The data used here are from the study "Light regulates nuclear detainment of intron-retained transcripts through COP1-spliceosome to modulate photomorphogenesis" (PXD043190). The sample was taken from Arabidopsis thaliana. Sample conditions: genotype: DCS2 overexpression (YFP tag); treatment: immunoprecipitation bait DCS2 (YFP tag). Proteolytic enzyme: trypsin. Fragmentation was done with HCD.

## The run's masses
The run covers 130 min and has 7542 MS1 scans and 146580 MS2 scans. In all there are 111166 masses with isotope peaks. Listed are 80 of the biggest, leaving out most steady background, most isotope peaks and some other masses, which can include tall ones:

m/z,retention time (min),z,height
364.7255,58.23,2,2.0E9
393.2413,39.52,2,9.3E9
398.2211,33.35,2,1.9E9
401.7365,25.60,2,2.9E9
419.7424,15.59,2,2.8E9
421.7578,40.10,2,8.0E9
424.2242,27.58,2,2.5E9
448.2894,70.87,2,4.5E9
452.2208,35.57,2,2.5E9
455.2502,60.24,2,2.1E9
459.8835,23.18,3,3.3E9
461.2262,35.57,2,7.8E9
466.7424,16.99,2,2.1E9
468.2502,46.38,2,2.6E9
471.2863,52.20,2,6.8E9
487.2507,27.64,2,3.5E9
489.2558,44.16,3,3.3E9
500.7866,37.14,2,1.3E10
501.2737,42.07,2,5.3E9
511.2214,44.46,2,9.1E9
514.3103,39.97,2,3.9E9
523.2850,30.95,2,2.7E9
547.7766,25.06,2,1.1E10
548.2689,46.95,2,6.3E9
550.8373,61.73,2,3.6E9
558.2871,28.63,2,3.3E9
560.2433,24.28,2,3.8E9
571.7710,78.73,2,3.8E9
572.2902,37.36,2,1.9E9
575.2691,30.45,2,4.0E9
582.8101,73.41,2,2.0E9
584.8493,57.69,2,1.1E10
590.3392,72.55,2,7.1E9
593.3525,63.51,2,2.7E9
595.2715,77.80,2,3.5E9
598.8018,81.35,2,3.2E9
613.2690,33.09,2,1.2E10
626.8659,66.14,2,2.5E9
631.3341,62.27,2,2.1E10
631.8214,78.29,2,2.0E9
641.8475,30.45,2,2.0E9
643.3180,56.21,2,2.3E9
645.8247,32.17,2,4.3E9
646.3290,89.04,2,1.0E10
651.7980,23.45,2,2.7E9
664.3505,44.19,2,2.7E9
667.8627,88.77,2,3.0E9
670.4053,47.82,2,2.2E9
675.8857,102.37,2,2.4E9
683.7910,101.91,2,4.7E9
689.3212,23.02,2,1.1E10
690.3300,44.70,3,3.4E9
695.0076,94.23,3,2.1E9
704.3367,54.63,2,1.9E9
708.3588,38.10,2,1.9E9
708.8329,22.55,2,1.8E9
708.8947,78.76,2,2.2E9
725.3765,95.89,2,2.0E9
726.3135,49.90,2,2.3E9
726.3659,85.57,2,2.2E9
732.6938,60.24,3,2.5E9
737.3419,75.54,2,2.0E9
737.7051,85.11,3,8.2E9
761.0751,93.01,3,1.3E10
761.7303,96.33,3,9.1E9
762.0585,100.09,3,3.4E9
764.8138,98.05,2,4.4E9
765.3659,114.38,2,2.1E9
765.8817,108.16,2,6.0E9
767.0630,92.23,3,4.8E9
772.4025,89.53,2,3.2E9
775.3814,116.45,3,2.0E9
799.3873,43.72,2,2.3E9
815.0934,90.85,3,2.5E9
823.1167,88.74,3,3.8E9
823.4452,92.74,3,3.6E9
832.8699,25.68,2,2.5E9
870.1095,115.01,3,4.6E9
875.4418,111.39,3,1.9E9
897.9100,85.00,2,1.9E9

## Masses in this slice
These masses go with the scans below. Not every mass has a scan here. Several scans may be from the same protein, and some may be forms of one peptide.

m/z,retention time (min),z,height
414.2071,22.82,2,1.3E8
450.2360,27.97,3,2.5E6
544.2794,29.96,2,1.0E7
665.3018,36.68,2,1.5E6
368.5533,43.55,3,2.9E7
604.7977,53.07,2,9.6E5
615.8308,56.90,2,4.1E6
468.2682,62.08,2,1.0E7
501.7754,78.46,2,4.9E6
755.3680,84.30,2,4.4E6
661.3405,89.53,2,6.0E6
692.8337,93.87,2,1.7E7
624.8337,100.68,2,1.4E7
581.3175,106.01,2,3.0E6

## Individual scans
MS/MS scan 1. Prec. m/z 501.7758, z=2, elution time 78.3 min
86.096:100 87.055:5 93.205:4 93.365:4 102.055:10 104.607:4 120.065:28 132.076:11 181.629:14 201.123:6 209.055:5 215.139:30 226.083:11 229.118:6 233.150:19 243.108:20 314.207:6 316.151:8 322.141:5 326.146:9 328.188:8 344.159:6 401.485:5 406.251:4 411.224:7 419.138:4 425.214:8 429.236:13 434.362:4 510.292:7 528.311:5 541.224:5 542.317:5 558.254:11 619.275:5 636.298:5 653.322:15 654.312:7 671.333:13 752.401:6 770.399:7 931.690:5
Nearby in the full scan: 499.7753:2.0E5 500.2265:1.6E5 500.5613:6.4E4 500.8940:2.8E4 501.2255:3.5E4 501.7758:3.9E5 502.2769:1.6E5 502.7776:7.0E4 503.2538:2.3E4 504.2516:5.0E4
Shortlist:
- NQTVDLVLT (0.99)
Protein: phosphoenolpyruvate carboxylase (AT9943_LOCUS9249, A0A7G2EJX0) (or a close relative)
Ions assigned: y1 120.065, y2 233.150, b2 243.108, b3 344.159, b5 558.254, b6 671.333, b7 770.399, y1-H2O 102.055, y2-H2O 215.139, y3-H2O 314.207, y5-H2O 542.317, b2-NH3 226.083, b3-H2O 326.146, b4-H2O 425.214, b5-NH3 541.224, b6-H2O 653.322, b6-NH3 654.312, b7-H2O 752.401, a1 87.055, int. TV 201.123, int. DL 229.118, int. TVD 316.151, int. VDL 328.188, int. TVDL 429.236, Imm-L/I 86.096

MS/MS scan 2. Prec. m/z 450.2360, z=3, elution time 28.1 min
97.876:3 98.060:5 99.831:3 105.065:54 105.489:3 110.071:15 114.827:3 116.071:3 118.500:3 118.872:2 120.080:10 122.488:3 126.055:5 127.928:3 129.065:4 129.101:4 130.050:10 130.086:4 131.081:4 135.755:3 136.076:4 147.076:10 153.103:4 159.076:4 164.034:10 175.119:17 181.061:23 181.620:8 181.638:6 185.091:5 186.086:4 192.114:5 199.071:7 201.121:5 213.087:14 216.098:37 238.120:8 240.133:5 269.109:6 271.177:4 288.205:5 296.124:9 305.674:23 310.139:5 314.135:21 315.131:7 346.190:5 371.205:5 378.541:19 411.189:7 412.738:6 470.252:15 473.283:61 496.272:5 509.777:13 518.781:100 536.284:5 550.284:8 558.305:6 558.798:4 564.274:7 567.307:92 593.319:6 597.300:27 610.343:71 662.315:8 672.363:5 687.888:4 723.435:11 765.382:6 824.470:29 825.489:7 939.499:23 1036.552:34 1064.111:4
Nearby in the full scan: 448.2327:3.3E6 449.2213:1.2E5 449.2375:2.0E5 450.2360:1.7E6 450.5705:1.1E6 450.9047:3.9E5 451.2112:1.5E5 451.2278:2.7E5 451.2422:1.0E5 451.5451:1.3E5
Shortlist:
- SQPPDTIHGQLR (0.99)
Protein: phosphoenolpyruvate carboxylase (AT9943_LOCUS9249, A0A7G2EJX0)
Ions assigned: y1 175.119, y2 288.205, y4 473.283, y5 610.343, y5 2+ 305.674, y6 723.435, y7 824.470, y7 2+ 412.738, y8 939.499, y8 2+ 470.252, y9 1036.552, y9 2+ 518.781, y9 3+ 346.190, y10 2+ 567.307, y10 3+ 378.541, b2 216.098, y2-NH3 271.177, y5-NH3 593.319, y9-H2O 2+ 509.777, y10-H2O 2+ 558.305, y10-NH3 2+ 558.798, b2-NH3 199.071, b3-NH3 296.124, int. PD-CO 185.091, int. GQ 186.086, int. PD 213.087, int. PPD 310.139, int. PDT 314.135, int. PPDT 411.189, int. PDTIH 564.274, Imm-H 110.071

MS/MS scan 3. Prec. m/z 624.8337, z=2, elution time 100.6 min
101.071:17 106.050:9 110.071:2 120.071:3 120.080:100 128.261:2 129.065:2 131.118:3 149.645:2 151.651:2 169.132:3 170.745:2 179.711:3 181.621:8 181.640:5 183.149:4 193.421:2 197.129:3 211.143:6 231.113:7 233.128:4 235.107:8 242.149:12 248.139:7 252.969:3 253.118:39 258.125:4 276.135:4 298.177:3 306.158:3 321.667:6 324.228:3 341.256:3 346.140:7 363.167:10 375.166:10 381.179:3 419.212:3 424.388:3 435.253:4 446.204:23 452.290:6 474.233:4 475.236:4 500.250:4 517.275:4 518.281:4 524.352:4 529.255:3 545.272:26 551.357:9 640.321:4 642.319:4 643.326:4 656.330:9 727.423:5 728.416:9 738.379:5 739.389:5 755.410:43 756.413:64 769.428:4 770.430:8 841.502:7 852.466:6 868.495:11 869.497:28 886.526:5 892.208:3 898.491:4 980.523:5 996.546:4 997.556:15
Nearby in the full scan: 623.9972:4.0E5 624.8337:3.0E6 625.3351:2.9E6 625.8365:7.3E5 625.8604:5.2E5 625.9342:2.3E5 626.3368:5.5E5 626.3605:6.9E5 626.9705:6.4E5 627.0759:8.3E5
Shortlist:
- VPYNAPLIQFS (0.99)
Protein: phosphoenolpyruvate carboxylase (AT9943_LOCUS9249, A0A7G2EJX0) (or a close relative)
Ions assigned: y1 106.050, y2 253.118, y3 381.179, b2 197.129, b4 474.233, b5 545.272, b6 642.319, b7 755.410, b8 868.495, b9 996.546, y2-H2O 235.107, y3-H2O 363.167, b7-NH3 738.379, a2 169.132, a5 517.275, int. PL-CO 183.149, int. PL 211.143, int. IQ 242.149, int. QF-CO 248.139, int. QF 276.135, int. PLI 324.228, int. PYN 375.166, int. PYNA 446.204, int. PLIQ 452.290, Imm-Q 101.071, Imm-F 120.080

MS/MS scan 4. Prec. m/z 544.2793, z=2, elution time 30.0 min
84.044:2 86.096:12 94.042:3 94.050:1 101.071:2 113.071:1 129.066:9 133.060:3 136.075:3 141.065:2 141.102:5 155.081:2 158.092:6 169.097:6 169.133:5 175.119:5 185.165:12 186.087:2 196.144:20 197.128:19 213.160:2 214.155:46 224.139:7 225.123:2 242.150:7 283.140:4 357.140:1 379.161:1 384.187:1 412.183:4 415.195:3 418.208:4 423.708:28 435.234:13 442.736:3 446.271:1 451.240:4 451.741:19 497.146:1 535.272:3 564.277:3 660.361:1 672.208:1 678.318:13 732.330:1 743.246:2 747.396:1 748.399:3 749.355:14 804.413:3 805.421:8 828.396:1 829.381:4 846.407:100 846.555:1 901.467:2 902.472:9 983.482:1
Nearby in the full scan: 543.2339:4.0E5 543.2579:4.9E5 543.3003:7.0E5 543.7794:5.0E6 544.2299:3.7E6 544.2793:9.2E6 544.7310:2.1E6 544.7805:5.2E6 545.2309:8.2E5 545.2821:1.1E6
Shortlist:
- QIPANEPYR (0.99)
Protein: phosphoenolpyruvate carboxylase (AT9943_LOCUS9249, A0A7G2EJX0)
Ions assigned: y1 175.119, y3 435.234, y4 564.277, y5 678.318, y6 749.355, y7 846.407, y7 2+ 423.708, b2 242.150, y1-NH3 158.092, y3-NH3 418.208, y6-NH3 732.330, y7-H2O 828.396, y7-NH3 829.381, y7-NH3 2+ 415.195, b2-H2O 224.139, b2-NH3 225.123, a1 101.071, a2 214.155, precursor-H2O 2+ 535.272, int. PA-CO 141.102, int. PA 169.097, int. PANE 412.183, Imm-E-H2O 84.044, Imm-L/I 86.096, Imm-Y 136.075
Likely also present: NAPGSDVSAIR (2+, m/z 543.78): b2 186.087, b3 283.140, y4 446.271, y7 747.396, y9 901.467

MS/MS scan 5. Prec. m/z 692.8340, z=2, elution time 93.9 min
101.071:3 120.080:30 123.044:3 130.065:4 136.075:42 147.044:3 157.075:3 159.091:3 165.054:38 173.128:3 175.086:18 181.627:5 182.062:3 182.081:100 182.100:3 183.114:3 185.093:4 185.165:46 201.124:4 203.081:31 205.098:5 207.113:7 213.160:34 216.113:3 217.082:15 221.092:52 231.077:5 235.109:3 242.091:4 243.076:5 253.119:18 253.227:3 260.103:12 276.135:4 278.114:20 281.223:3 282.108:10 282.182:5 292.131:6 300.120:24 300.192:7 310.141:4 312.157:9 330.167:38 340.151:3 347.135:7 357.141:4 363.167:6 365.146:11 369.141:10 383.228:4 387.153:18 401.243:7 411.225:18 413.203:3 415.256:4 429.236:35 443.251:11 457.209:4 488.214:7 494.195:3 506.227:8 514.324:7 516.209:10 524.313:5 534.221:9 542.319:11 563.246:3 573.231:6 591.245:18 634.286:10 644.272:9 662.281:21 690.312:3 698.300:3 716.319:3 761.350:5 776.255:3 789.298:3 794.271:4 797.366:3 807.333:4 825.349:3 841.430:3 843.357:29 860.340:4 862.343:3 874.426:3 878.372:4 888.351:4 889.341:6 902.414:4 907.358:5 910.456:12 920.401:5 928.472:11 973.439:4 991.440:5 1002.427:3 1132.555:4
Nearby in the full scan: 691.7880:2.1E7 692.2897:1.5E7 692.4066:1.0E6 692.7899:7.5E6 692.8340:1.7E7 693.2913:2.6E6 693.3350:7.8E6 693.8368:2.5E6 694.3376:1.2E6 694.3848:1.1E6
Shortlist:
- VISELPSDSFGAY (0.99)
Protein: phosphoenolpyruvate carboxylase (AT9943_LOCUS9249, A0A7G2EJX0)
Ions assigned: y1 182.081, y2 253.119, y3 310.141, y4 457.209, y8 843.357, b2 213.160, b3 300.192, b4 429.236, b5 542.319, b8 841.430, b9 928.472, b11 1132.555, y2-H2O 235.109, y3-H2O 292.131, y8-H2O 825.349, b3-H2O 282.182, b4-H2O 411.225, b5-H2O 524.313, b9-H2O 910.456, a2 185.165, a4 401.243, a5 514.324, int. FGA 276.135, int. PSD-H2O 282.108, int. PSD 300.120, int. ISE-H2O 312.157, int. ISE 330.167, int. SFGA 363.167, int. PSDS 387.153, int. LPSD 413.203, int. ISEL 443.251, int. PSDSF 534.221, int. PSDSFG 591.245, Imm-F 120.080, Imm-Y 136.075

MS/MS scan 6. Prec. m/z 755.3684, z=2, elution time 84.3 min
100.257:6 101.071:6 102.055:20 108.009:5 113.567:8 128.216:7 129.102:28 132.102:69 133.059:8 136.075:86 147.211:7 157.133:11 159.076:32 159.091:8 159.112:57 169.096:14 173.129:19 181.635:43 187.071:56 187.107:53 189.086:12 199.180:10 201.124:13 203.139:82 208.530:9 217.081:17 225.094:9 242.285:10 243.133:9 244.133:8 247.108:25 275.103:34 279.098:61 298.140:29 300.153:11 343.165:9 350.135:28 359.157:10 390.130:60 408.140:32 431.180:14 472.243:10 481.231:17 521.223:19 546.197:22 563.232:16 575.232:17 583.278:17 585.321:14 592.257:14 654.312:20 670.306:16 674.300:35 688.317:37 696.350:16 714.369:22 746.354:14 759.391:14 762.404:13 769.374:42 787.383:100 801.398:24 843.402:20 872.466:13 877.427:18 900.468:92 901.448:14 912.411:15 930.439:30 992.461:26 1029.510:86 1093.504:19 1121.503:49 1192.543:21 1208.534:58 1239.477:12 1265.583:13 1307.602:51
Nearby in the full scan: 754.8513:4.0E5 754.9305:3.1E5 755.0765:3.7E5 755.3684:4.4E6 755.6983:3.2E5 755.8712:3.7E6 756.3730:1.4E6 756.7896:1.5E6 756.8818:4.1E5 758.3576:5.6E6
Shortlist:
- VSEDDKLIEYDAL (0.99)
Protein: phosphoenolpyruvate carboxylase (AT9943_LOCUS9249, A0A7G2EJX0)
Ions assigned: y1 132.102, y2 203.139, y4 481.231, b2 187.107, b4 431.180, b5 546.197, b6 674.300, b7 787.383, b8 900.468, b9 1029.510, b11 1307.602, b11 2+ 654.312, y3-H2O 300.153, y5-H2O 592.257, b2-H2O 169.096, b3-H2O 298.140, b7-H2O 769.374, a2 159.112, a7 759.391, precursor-H2O 2+ 746.354, int. DA-CO 159.076, int. DA 187.071, int. SE-CO 189.086, int. SE 217.081, int. IE 243.133, int. YD 279.098, int. YDA 350.135, int. DDK 359.157, int. EYD-H2O 390.130, int. EYD 408.140, int. DDKL 472.243, int. IEYD 521.223, Imm-E 102.055, Imm-Y 136.075

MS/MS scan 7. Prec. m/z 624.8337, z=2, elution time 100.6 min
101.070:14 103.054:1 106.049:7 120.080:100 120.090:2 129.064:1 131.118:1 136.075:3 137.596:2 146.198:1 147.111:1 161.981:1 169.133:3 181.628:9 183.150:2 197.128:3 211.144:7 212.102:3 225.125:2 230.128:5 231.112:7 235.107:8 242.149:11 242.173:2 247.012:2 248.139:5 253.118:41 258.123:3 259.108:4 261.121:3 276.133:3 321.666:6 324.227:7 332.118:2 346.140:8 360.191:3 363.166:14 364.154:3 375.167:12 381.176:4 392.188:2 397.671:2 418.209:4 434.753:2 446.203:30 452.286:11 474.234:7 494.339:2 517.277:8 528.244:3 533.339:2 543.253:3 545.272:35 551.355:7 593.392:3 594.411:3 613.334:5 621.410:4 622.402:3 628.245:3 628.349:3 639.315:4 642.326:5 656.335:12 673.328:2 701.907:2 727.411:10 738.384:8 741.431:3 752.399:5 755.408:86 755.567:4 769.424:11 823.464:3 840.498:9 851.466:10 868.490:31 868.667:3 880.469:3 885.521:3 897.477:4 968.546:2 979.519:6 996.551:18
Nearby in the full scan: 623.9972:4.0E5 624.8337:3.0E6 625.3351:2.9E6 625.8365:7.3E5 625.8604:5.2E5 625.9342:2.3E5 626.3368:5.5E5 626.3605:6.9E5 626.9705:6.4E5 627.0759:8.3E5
Same precursor as scan 3 and at about the same time. The peaks in common include scan 3's b5, b6, b7, b8, b9, y1, y2 and y3.
Shortlist:
- VPYNAPLIQFS (0.99)
Protein: phosphoenolpyruvate carboxylase (AT9943_LOCUS9249, A0A7G2EJX0) (or a close relative)
Ions assigned: y1 106.049, y2 253.118, y3 381.176, b2 197.128, b3 360.191, b4 474.234, b5 545.272, b6 642.326, b7 755.408, b8 868.490, b9 996.551, y2-H2O 235.107, y3-H2O 363.166, y3-NH3 364.154, b5-NH3 528.244, b7-NH3 738.384, b8-NH3 851.466, b9-NH3 979.519, a2 169.133, a5 517.277, a7 727.411, a8 840.498, int. PL-CO 183.150, int. PL 211.144, int. IQ 242.149, int. QF-CO 248.139, int. PY 261.121, int. QF 276.133, int. PLI 324.227, int. PYN 375.167, int. PYNA 446.203, int. PLIQ 452.286, int. PYNAP 543.253, int. PYNAPL 656.335, Imm-Q 101.070, Imm-F 120.080, Imm-Y 136.075

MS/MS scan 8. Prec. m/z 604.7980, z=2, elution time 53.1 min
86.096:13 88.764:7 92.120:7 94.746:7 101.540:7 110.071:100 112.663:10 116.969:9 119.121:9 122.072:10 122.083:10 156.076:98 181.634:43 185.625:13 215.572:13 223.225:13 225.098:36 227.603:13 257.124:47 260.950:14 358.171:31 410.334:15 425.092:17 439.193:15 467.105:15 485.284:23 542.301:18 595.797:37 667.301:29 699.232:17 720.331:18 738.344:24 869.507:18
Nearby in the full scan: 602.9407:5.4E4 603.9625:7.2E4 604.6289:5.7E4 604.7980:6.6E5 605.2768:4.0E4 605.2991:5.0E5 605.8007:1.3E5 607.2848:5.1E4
Shortlist:
- HSDVLDAITTH (0.99)
Protein: phosphoenolpyruvate carboxylase (AT9943_LOCUS9249, A0A7G2EJX0)
Ions assigned: y1 156.076, y2 257.124, y3 358.171, b2 225.098, b4 439.193, b6 667.301, b7 738.344, b7-H2O 720.331, precursor-H2O 2+ 595.797, Imm-L/I 86.096, Imm-H 110.071

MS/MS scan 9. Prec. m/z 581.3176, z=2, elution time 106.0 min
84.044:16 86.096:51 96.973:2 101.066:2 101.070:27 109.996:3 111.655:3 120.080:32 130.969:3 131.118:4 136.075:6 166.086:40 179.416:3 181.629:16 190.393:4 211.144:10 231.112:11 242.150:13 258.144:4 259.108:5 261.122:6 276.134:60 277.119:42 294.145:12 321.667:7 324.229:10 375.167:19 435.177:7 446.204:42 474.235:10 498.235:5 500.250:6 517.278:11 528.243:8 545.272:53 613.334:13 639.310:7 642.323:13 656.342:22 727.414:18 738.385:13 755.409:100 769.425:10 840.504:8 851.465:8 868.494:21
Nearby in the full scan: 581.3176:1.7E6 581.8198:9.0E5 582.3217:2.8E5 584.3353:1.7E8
Compared with scan 3, the neutral mass is about 87.03 Da lighter. Recurring here: that scan's b4, b5, b6, b7 and b8. Moved by the same mass: scan 3's y2 to 166.086 (y1 here), y3 to 294.145 (y2 here).
Shortlist:
- VPYNAPLIQF (0.99)
Protein: phosphoenolpyruvate carboxylase (AT9943_LOCUS9249, A0A7G2EJX0) (or a close relative)
Ions assigned: y1 166.086, y2 294.145, b4 474.235, b5 545.272, b6 642.323, b7 755.409, b8 868.494, y2-H2O 276.134, y2-NH3 277.119, b5-NH3 528.243, b7-NH3 738.385, b8-NH3 851.465, a5 517.278, a7 727.414, a8 840.504, int. PL 211.144, int. IQ 242.150, int. PY 261.122, int. PLI 324.229, int. PYN 375.167, int. PYNA 446.204, int. PYNAPL 656.342, Imm-Q-NH3 84.044, Imm-L/I 86.096, Imm-Q 101.070, Imm-F 120.080, Imm-Y 136.075

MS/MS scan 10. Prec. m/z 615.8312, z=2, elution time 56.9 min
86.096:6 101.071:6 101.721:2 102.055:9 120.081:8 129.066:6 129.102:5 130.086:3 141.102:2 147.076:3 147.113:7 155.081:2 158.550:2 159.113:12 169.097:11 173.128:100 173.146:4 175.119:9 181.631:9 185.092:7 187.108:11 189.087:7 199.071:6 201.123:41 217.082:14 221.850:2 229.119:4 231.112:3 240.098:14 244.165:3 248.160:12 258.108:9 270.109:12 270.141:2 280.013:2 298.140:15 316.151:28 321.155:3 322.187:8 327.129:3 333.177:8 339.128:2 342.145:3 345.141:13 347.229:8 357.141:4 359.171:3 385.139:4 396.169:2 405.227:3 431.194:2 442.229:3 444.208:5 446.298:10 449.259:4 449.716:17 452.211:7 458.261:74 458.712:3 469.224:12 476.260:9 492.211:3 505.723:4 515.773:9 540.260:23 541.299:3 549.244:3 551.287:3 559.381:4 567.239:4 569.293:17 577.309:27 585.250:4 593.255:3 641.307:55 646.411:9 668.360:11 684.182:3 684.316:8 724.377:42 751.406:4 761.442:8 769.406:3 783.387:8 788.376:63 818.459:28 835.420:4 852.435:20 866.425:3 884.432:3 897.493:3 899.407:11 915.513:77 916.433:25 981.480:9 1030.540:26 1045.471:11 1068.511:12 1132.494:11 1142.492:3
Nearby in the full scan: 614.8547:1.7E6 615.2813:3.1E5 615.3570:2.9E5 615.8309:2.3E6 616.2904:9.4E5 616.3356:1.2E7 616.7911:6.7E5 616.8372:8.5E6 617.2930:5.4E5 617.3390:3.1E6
Shortlist:
- SLDPGDSIVVTK (0.99)
Protein: phosphoenolpyruvate carboxylase (AT9943_LOCUS9249, A0A7G2EJX0)
Ions assigned: y1 147.113, y2 248.160, y3 347.229, y4 446.298, y5 559.381, y6 646.411, y7 761.442, y8 818.459, y9 915.513, y9 2+ 458.261, y10 1030.540, y10 2+ 515.773, b2 201.123, b3 316.151, b6 585.250, b9 884.432, y1-H2O 129.102, y1-NH3 130.086, y9-H2O 2+ 449.259, b3-H2O 298.140, b5-H2O 452.211, b6-H2O 567.239, b9-H2O 866.425, a2 173.128, int. PG 155.081, int. LD 229.119, int. DPG 270.109, int. PGDS 357.141, int. PGDSIV 569.293, Imm-L/I 86.096

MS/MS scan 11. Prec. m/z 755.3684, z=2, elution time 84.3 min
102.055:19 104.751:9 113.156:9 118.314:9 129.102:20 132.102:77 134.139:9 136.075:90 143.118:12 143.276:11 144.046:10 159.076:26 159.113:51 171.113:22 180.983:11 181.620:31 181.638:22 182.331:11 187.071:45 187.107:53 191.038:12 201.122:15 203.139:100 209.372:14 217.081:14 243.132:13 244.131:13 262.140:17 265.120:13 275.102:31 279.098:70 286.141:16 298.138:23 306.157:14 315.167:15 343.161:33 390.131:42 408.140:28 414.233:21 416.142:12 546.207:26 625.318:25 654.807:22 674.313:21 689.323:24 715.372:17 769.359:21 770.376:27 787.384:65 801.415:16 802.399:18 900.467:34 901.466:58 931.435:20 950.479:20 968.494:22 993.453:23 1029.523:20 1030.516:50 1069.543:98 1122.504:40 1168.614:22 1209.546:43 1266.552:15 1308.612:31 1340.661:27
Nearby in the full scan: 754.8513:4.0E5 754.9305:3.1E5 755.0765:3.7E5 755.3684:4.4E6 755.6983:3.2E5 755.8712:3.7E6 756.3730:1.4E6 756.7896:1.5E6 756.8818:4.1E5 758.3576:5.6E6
Same precursor as scan 6 and at about the same time. The peaks in common include scan 6's b2, b5, b7, b8, y1 and y2.
Shortlist:
- VSEDDKLIEYDAL (0.99)
Protein: phosphoenolpyruvate carboxylase (AT9943_LOCUS9249, A0A7G2EJX0)
Ions assigned: y1 132.102, y2 203.139, b2 187.107, b5 546.207, b7 787.384, b8 900.467, b3-H2O 298.138, a2 159.113, int. EYD-H2O 390.131, int. EYD 408.140, Imm-E 102.055, Imm-Y 136.075

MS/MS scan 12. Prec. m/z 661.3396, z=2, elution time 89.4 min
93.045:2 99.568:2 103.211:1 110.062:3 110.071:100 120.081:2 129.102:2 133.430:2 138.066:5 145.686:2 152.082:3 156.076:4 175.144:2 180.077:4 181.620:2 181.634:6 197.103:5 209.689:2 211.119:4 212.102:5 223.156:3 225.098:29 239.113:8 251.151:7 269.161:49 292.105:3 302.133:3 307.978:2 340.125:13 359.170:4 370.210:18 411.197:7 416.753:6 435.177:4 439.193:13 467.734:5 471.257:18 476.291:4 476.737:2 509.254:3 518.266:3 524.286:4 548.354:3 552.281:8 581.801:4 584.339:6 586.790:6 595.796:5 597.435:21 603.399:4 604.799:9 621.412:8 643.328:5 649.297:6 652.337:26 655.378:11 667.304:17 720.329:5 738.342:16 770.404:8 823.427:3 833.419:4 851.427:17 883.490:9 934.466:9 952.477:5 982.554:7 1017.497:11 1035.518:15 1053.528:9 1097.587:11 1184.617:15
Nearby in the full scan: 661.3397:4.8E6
Against scan 8, this peptide measures about 113.08 Da heavier. Recurring here: that scan's b2, b4, b6 and b7. Shifted by that mass: that scan's y1 to 269.161 (y2 here), y2 to 370.210 (y3 here), y3 to 471.257 (y4 here).
Shortlist:
- HSDVLDAITTHL (0.99)
Protein: phosphoenolpyruvate carboxylase (AT9943_LOCUS9249, A0A7G2EJX0)
Ions assigned: y2 269.161, y3 370.210, y4 471.257, y5 584.339, y6 655.378, y7 770.404, y8 883.490, y9 982.554, y10 1097.587, y11 1184.617, b2 225.098, b3 340.125, b4 439.193, b5 552.281, b6 667.304, b7 738.342, b8 851.427, b9 952.477, b9 2+ 476.737, b10 1053.528, b11 2+ 595.796, y2-H2O 251.151, b6-H2O 649.297, b7-H2O 720.329, b8-H2O 833.419, b9-H2O 934.466, b9-H2O 2+ 467.734, b10-H2O 1035.518, b11-H2O 2+ 586.790, a2 197.103, a4 411.197, a5 524.286, a8 823.427, precursor-H2O 2+ 652.337, int. TH-CO 211.119, int. TH 239.113, int. SDV 302.133, Imm-H 110.071

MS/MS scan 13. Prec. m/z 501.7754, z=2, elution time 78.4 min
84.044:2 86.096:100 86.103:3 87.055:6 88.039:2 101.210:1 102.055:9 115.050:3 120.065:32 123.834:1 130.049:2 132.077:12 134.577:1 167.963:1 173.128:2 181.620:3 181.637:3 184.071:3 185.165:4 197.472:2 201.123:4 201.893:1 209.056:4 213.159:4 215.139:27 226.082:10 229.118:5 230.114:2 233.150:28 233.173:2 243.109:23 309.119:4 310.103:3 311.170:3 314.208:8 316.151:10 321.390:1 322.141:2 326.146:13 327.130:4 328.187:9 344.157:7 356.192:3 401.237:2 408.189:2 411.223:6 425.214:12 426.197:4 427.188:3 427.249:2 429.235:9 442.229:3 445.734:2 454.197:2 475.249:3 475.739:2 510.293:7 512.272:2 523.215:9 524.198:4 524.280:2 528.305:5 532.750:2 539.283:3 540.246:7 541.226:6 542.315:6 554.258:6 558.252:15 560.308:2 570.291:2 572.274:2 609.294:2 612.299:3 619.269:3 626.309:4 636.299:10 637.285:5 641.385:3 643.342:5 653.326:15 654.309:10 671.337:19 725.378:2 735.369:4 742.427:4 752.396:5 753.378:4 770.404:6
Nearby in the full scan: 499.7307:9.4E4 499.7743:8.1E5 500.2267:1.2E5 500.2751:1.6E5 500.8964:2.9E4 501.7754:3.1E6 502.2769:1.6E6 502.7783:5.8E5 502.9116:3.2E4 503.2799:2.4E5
The same precursor as scan 1 and at about the same time. Shared peaks include scan 1's b2, b3, b5, b6, b7, y1 and y2.
Shortlist:
- NQTVDLVLT (0.99)
Protein: phosphoenolpyruvate carboxylase (AT9943_LOCUS9249, A0A7G2EJX0) (or a close relative)
Ions assigned: y1 120.065, y2 233.150, b2 243.109, b3 344.157, b5 558.252, b6 671.337, b7 770.404, y1-H2O 102.055, y2-H2O 215.139, y3-H2O 314.208, y5-H2O 542.315, y6-H2O 641.385, b2-NH3 226.082, b3-H2O 326.146, b3-NH3 327.130, b4-H2O 425.214, b4-NH3 426.197, b5-H2O 540.246, b5-NH3 541.226, b6-H2O 653.326, b6-NH3 654.309, b7-H2O 752.396, b7-NH3 753.378, a1 87.055, a6 643.342, int. TV-CO 173.128, int. LV-CO 185.165, int. TV 201.123, int. LV 213.159, int. DL 229.118, int. QT 230.114, int. TVD 316.151, int. VDL 328.187, int. TVDL 429.235, Imm-Q-NH3 84.044, Imm-L/I 86.096, Imm-D 88.039

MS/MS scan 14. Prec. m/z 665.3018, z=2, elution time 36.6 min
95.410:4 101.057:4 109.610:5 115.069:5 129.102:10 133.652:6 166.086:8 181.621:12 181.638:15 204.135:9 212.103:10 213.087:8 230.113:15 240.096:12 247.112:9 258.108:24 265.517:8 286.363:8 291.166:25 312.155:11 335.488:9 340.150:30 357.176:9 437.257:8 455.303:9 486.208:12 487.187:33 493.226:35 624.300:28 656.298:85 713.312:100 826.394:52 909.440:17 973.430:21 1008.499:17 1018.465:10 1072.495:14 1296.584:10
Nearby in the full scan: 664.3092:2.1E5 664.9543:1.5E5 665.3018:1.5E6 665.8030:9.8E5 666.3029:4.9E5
Shortlist:
- QEVM[+15.9949]IGYSDSGK (0.99)
Protein: phosphoenolpyruvate carboxylase (AT9943_LOCUS9249, A0A7G2EJX0) (or a close relative)
Ions assigned: y2 204.135, y3 291.166, y5 493.226, y7 713.312, y8 826.394, y9 973.430, y10 1072.495, b2 258.108, b3 357.176, y1-H2O 129.102, y10-CH4SO 1008.499, b2-H2O 240.096, b3-NH3 340.150, b4-NH3 487.187, a2 230.113, int. VM[+15.9949] 247.112

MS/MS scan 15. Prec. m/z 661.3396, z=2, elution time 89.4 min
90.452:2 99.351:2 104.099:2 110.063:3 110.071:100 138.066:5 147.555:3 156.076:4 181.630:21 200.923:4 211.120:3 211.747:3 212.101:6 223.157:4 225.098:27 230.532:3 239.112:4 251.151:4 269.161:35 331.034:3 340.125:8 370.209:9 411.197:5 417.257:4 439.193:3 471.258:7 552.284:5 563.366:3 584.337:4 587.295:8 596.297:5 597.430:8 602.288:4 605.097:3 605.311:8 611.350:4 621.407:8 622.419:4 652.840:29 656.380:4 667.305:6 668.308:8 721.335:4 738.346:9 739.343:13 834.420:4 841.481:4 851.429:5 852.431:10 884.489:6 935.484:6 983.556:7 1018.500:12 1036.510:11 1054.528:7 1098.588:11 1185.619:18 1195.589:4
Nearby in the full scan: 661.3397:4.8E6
Same precursor as scan 12 and at about the same time. Shared peaks include that scan's b5, b6, b7, b8, y2, y3, y4 and y5.
Shortlist:
- HSDVLDAITTHL (0.99)
Protein: phosphoenolpyruvate carboxylase (AT9943_LOCUS9249, A0A7G2EJX0)
Ions assigned: y2 269.161, y3 370.209, y4 471.258, y5 584.337, b2 225.098, b3 340.125, b4 439.193, b5 552.284, b6 667.305, b7 738.346, b8 851.429, y2-H2O 251.151, a4 411.197, int. TH-CO 211.120, int. TH 239.112, Imm-H 110.071

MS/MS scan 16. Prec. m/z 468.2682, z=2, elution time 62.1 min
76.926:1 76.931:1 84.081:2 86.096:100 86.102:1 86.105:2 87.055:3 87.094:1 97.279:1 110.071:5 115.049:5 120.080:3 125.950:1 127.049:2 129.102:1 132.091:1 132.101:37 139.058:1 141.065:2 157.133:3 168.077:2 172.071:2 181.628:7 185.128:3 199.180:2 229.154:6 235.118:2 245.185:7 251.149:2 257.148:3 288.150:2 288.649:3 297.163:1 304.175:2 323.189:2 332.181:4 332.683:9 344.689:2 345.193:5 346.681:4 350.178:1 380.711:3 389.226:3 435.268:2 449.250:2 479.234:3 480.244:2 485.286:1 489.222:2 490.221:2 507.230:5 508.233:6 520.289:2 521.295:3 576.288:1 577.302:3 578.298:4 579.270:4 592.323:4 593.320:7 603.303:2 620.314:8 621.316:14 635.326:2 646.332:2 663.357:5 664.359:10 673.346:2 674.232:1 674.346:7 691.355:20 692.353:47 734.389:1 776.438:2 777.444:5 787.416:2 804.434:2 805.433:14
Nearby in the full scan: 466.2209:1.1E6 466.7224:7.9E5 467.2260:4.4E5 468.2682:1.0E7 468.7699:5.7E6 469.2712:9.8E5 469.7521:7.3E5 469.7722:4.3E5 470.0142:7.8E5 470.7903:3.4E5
Shortlist:
- GGGPTHLAIL (0.98)
Protein: phosphoenolpyruvate carboxylase (AT9943_LOCUS9249, A0A7G2EJX0) (or a close relative)
Ions assigned: y1 132.101, y2 245.185, b2 115.049, b3 172.071, b6 507.230, b7 620.314, b8 691.355, b9 804.434, b6-H2O 489.222, b8-H2O 673.346, a2 87.055, a6 479.234, a7 592.323, a8 663.357, a9 776.438, int. LA-CO 157.133, int. LA 185.128, int. HL 251.149, int. HLAI 435.268, int. PTHL 449.250, int. PTHLA 520.289, Imm-L/I 86.096, Imm-H 110.071

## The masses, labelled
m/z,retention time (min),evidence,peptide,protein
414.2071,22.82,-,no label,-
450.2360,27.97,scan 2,SQPPDTIHGQLR,phosphoenolpyruvate carboxylase (A0A7G2EJX0)
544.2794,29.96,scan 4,QIPANEPYR,phosphoenolpyruvate carboxylase (A0A7G2EJX0)
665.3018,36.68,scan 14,QEVM[+15.9949]IGYSDSGK,phosphoenolpyruvate carboxylase (A0A7G2EJX0) (or a close relative)
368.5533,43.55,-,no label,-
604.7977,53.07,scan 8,HSDVLDAITTH,phosphoenolpyruvate carboxylase (A0A7G2EJX0)
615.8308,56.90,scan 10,SLDPGDSIVVTK,phosphoenolpyruvate carboxylase (A0A7G2EJX0)
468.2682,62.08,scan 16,GGGPTHLAIL,phosphoenolpyruvate carboxylase (A0A7G2EJX0) (or a close relative)
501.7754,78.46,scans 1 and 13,NQTVDLVLT,phosphoenolpyruvate carboxylase (A0A7G2EJX0) (or a close relative)
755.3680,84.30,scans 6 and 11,VSEDDKLIEYDAL,phosphoenolpyruvate carboxylase (A0A7G2EJX0)
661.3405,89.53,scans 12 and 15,HSDVLDAITTHL,phosphoenolpyruvate carboxylase (A0A7G2EJX0)
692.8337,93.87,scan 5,VISELPSDSFGAY,phosphoenolpyruvate carboxylase (A0A7G2EJX0)
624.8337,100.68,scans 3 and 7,VPYNAPLIQFS,phosphoenolpyruvate carboxylase (A0A7G2EJX0) (or a close relative)
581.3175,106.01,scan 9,VPYNAPLIQF,phosphoenolpyruvate carboxylase (A0A7G2EJX0) (or a close relative)

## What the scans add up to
- Scans 1, 2, 3, 4, 5, 6, 7, 8, 9, 10, 11, 12, 13, 14, 15 and 16: 12 peptides of phosphoenolpyruvate carboxylase (AT9943_LOCUS9249, A0A7G2EJX0). These scans cover residues 24-36, 85-96, 162-170, 271-281, 357-365, 455-466, 513-525, 588-599 and 641-662 of its 1221 residues. 5 of the peptides could also come from a close relative.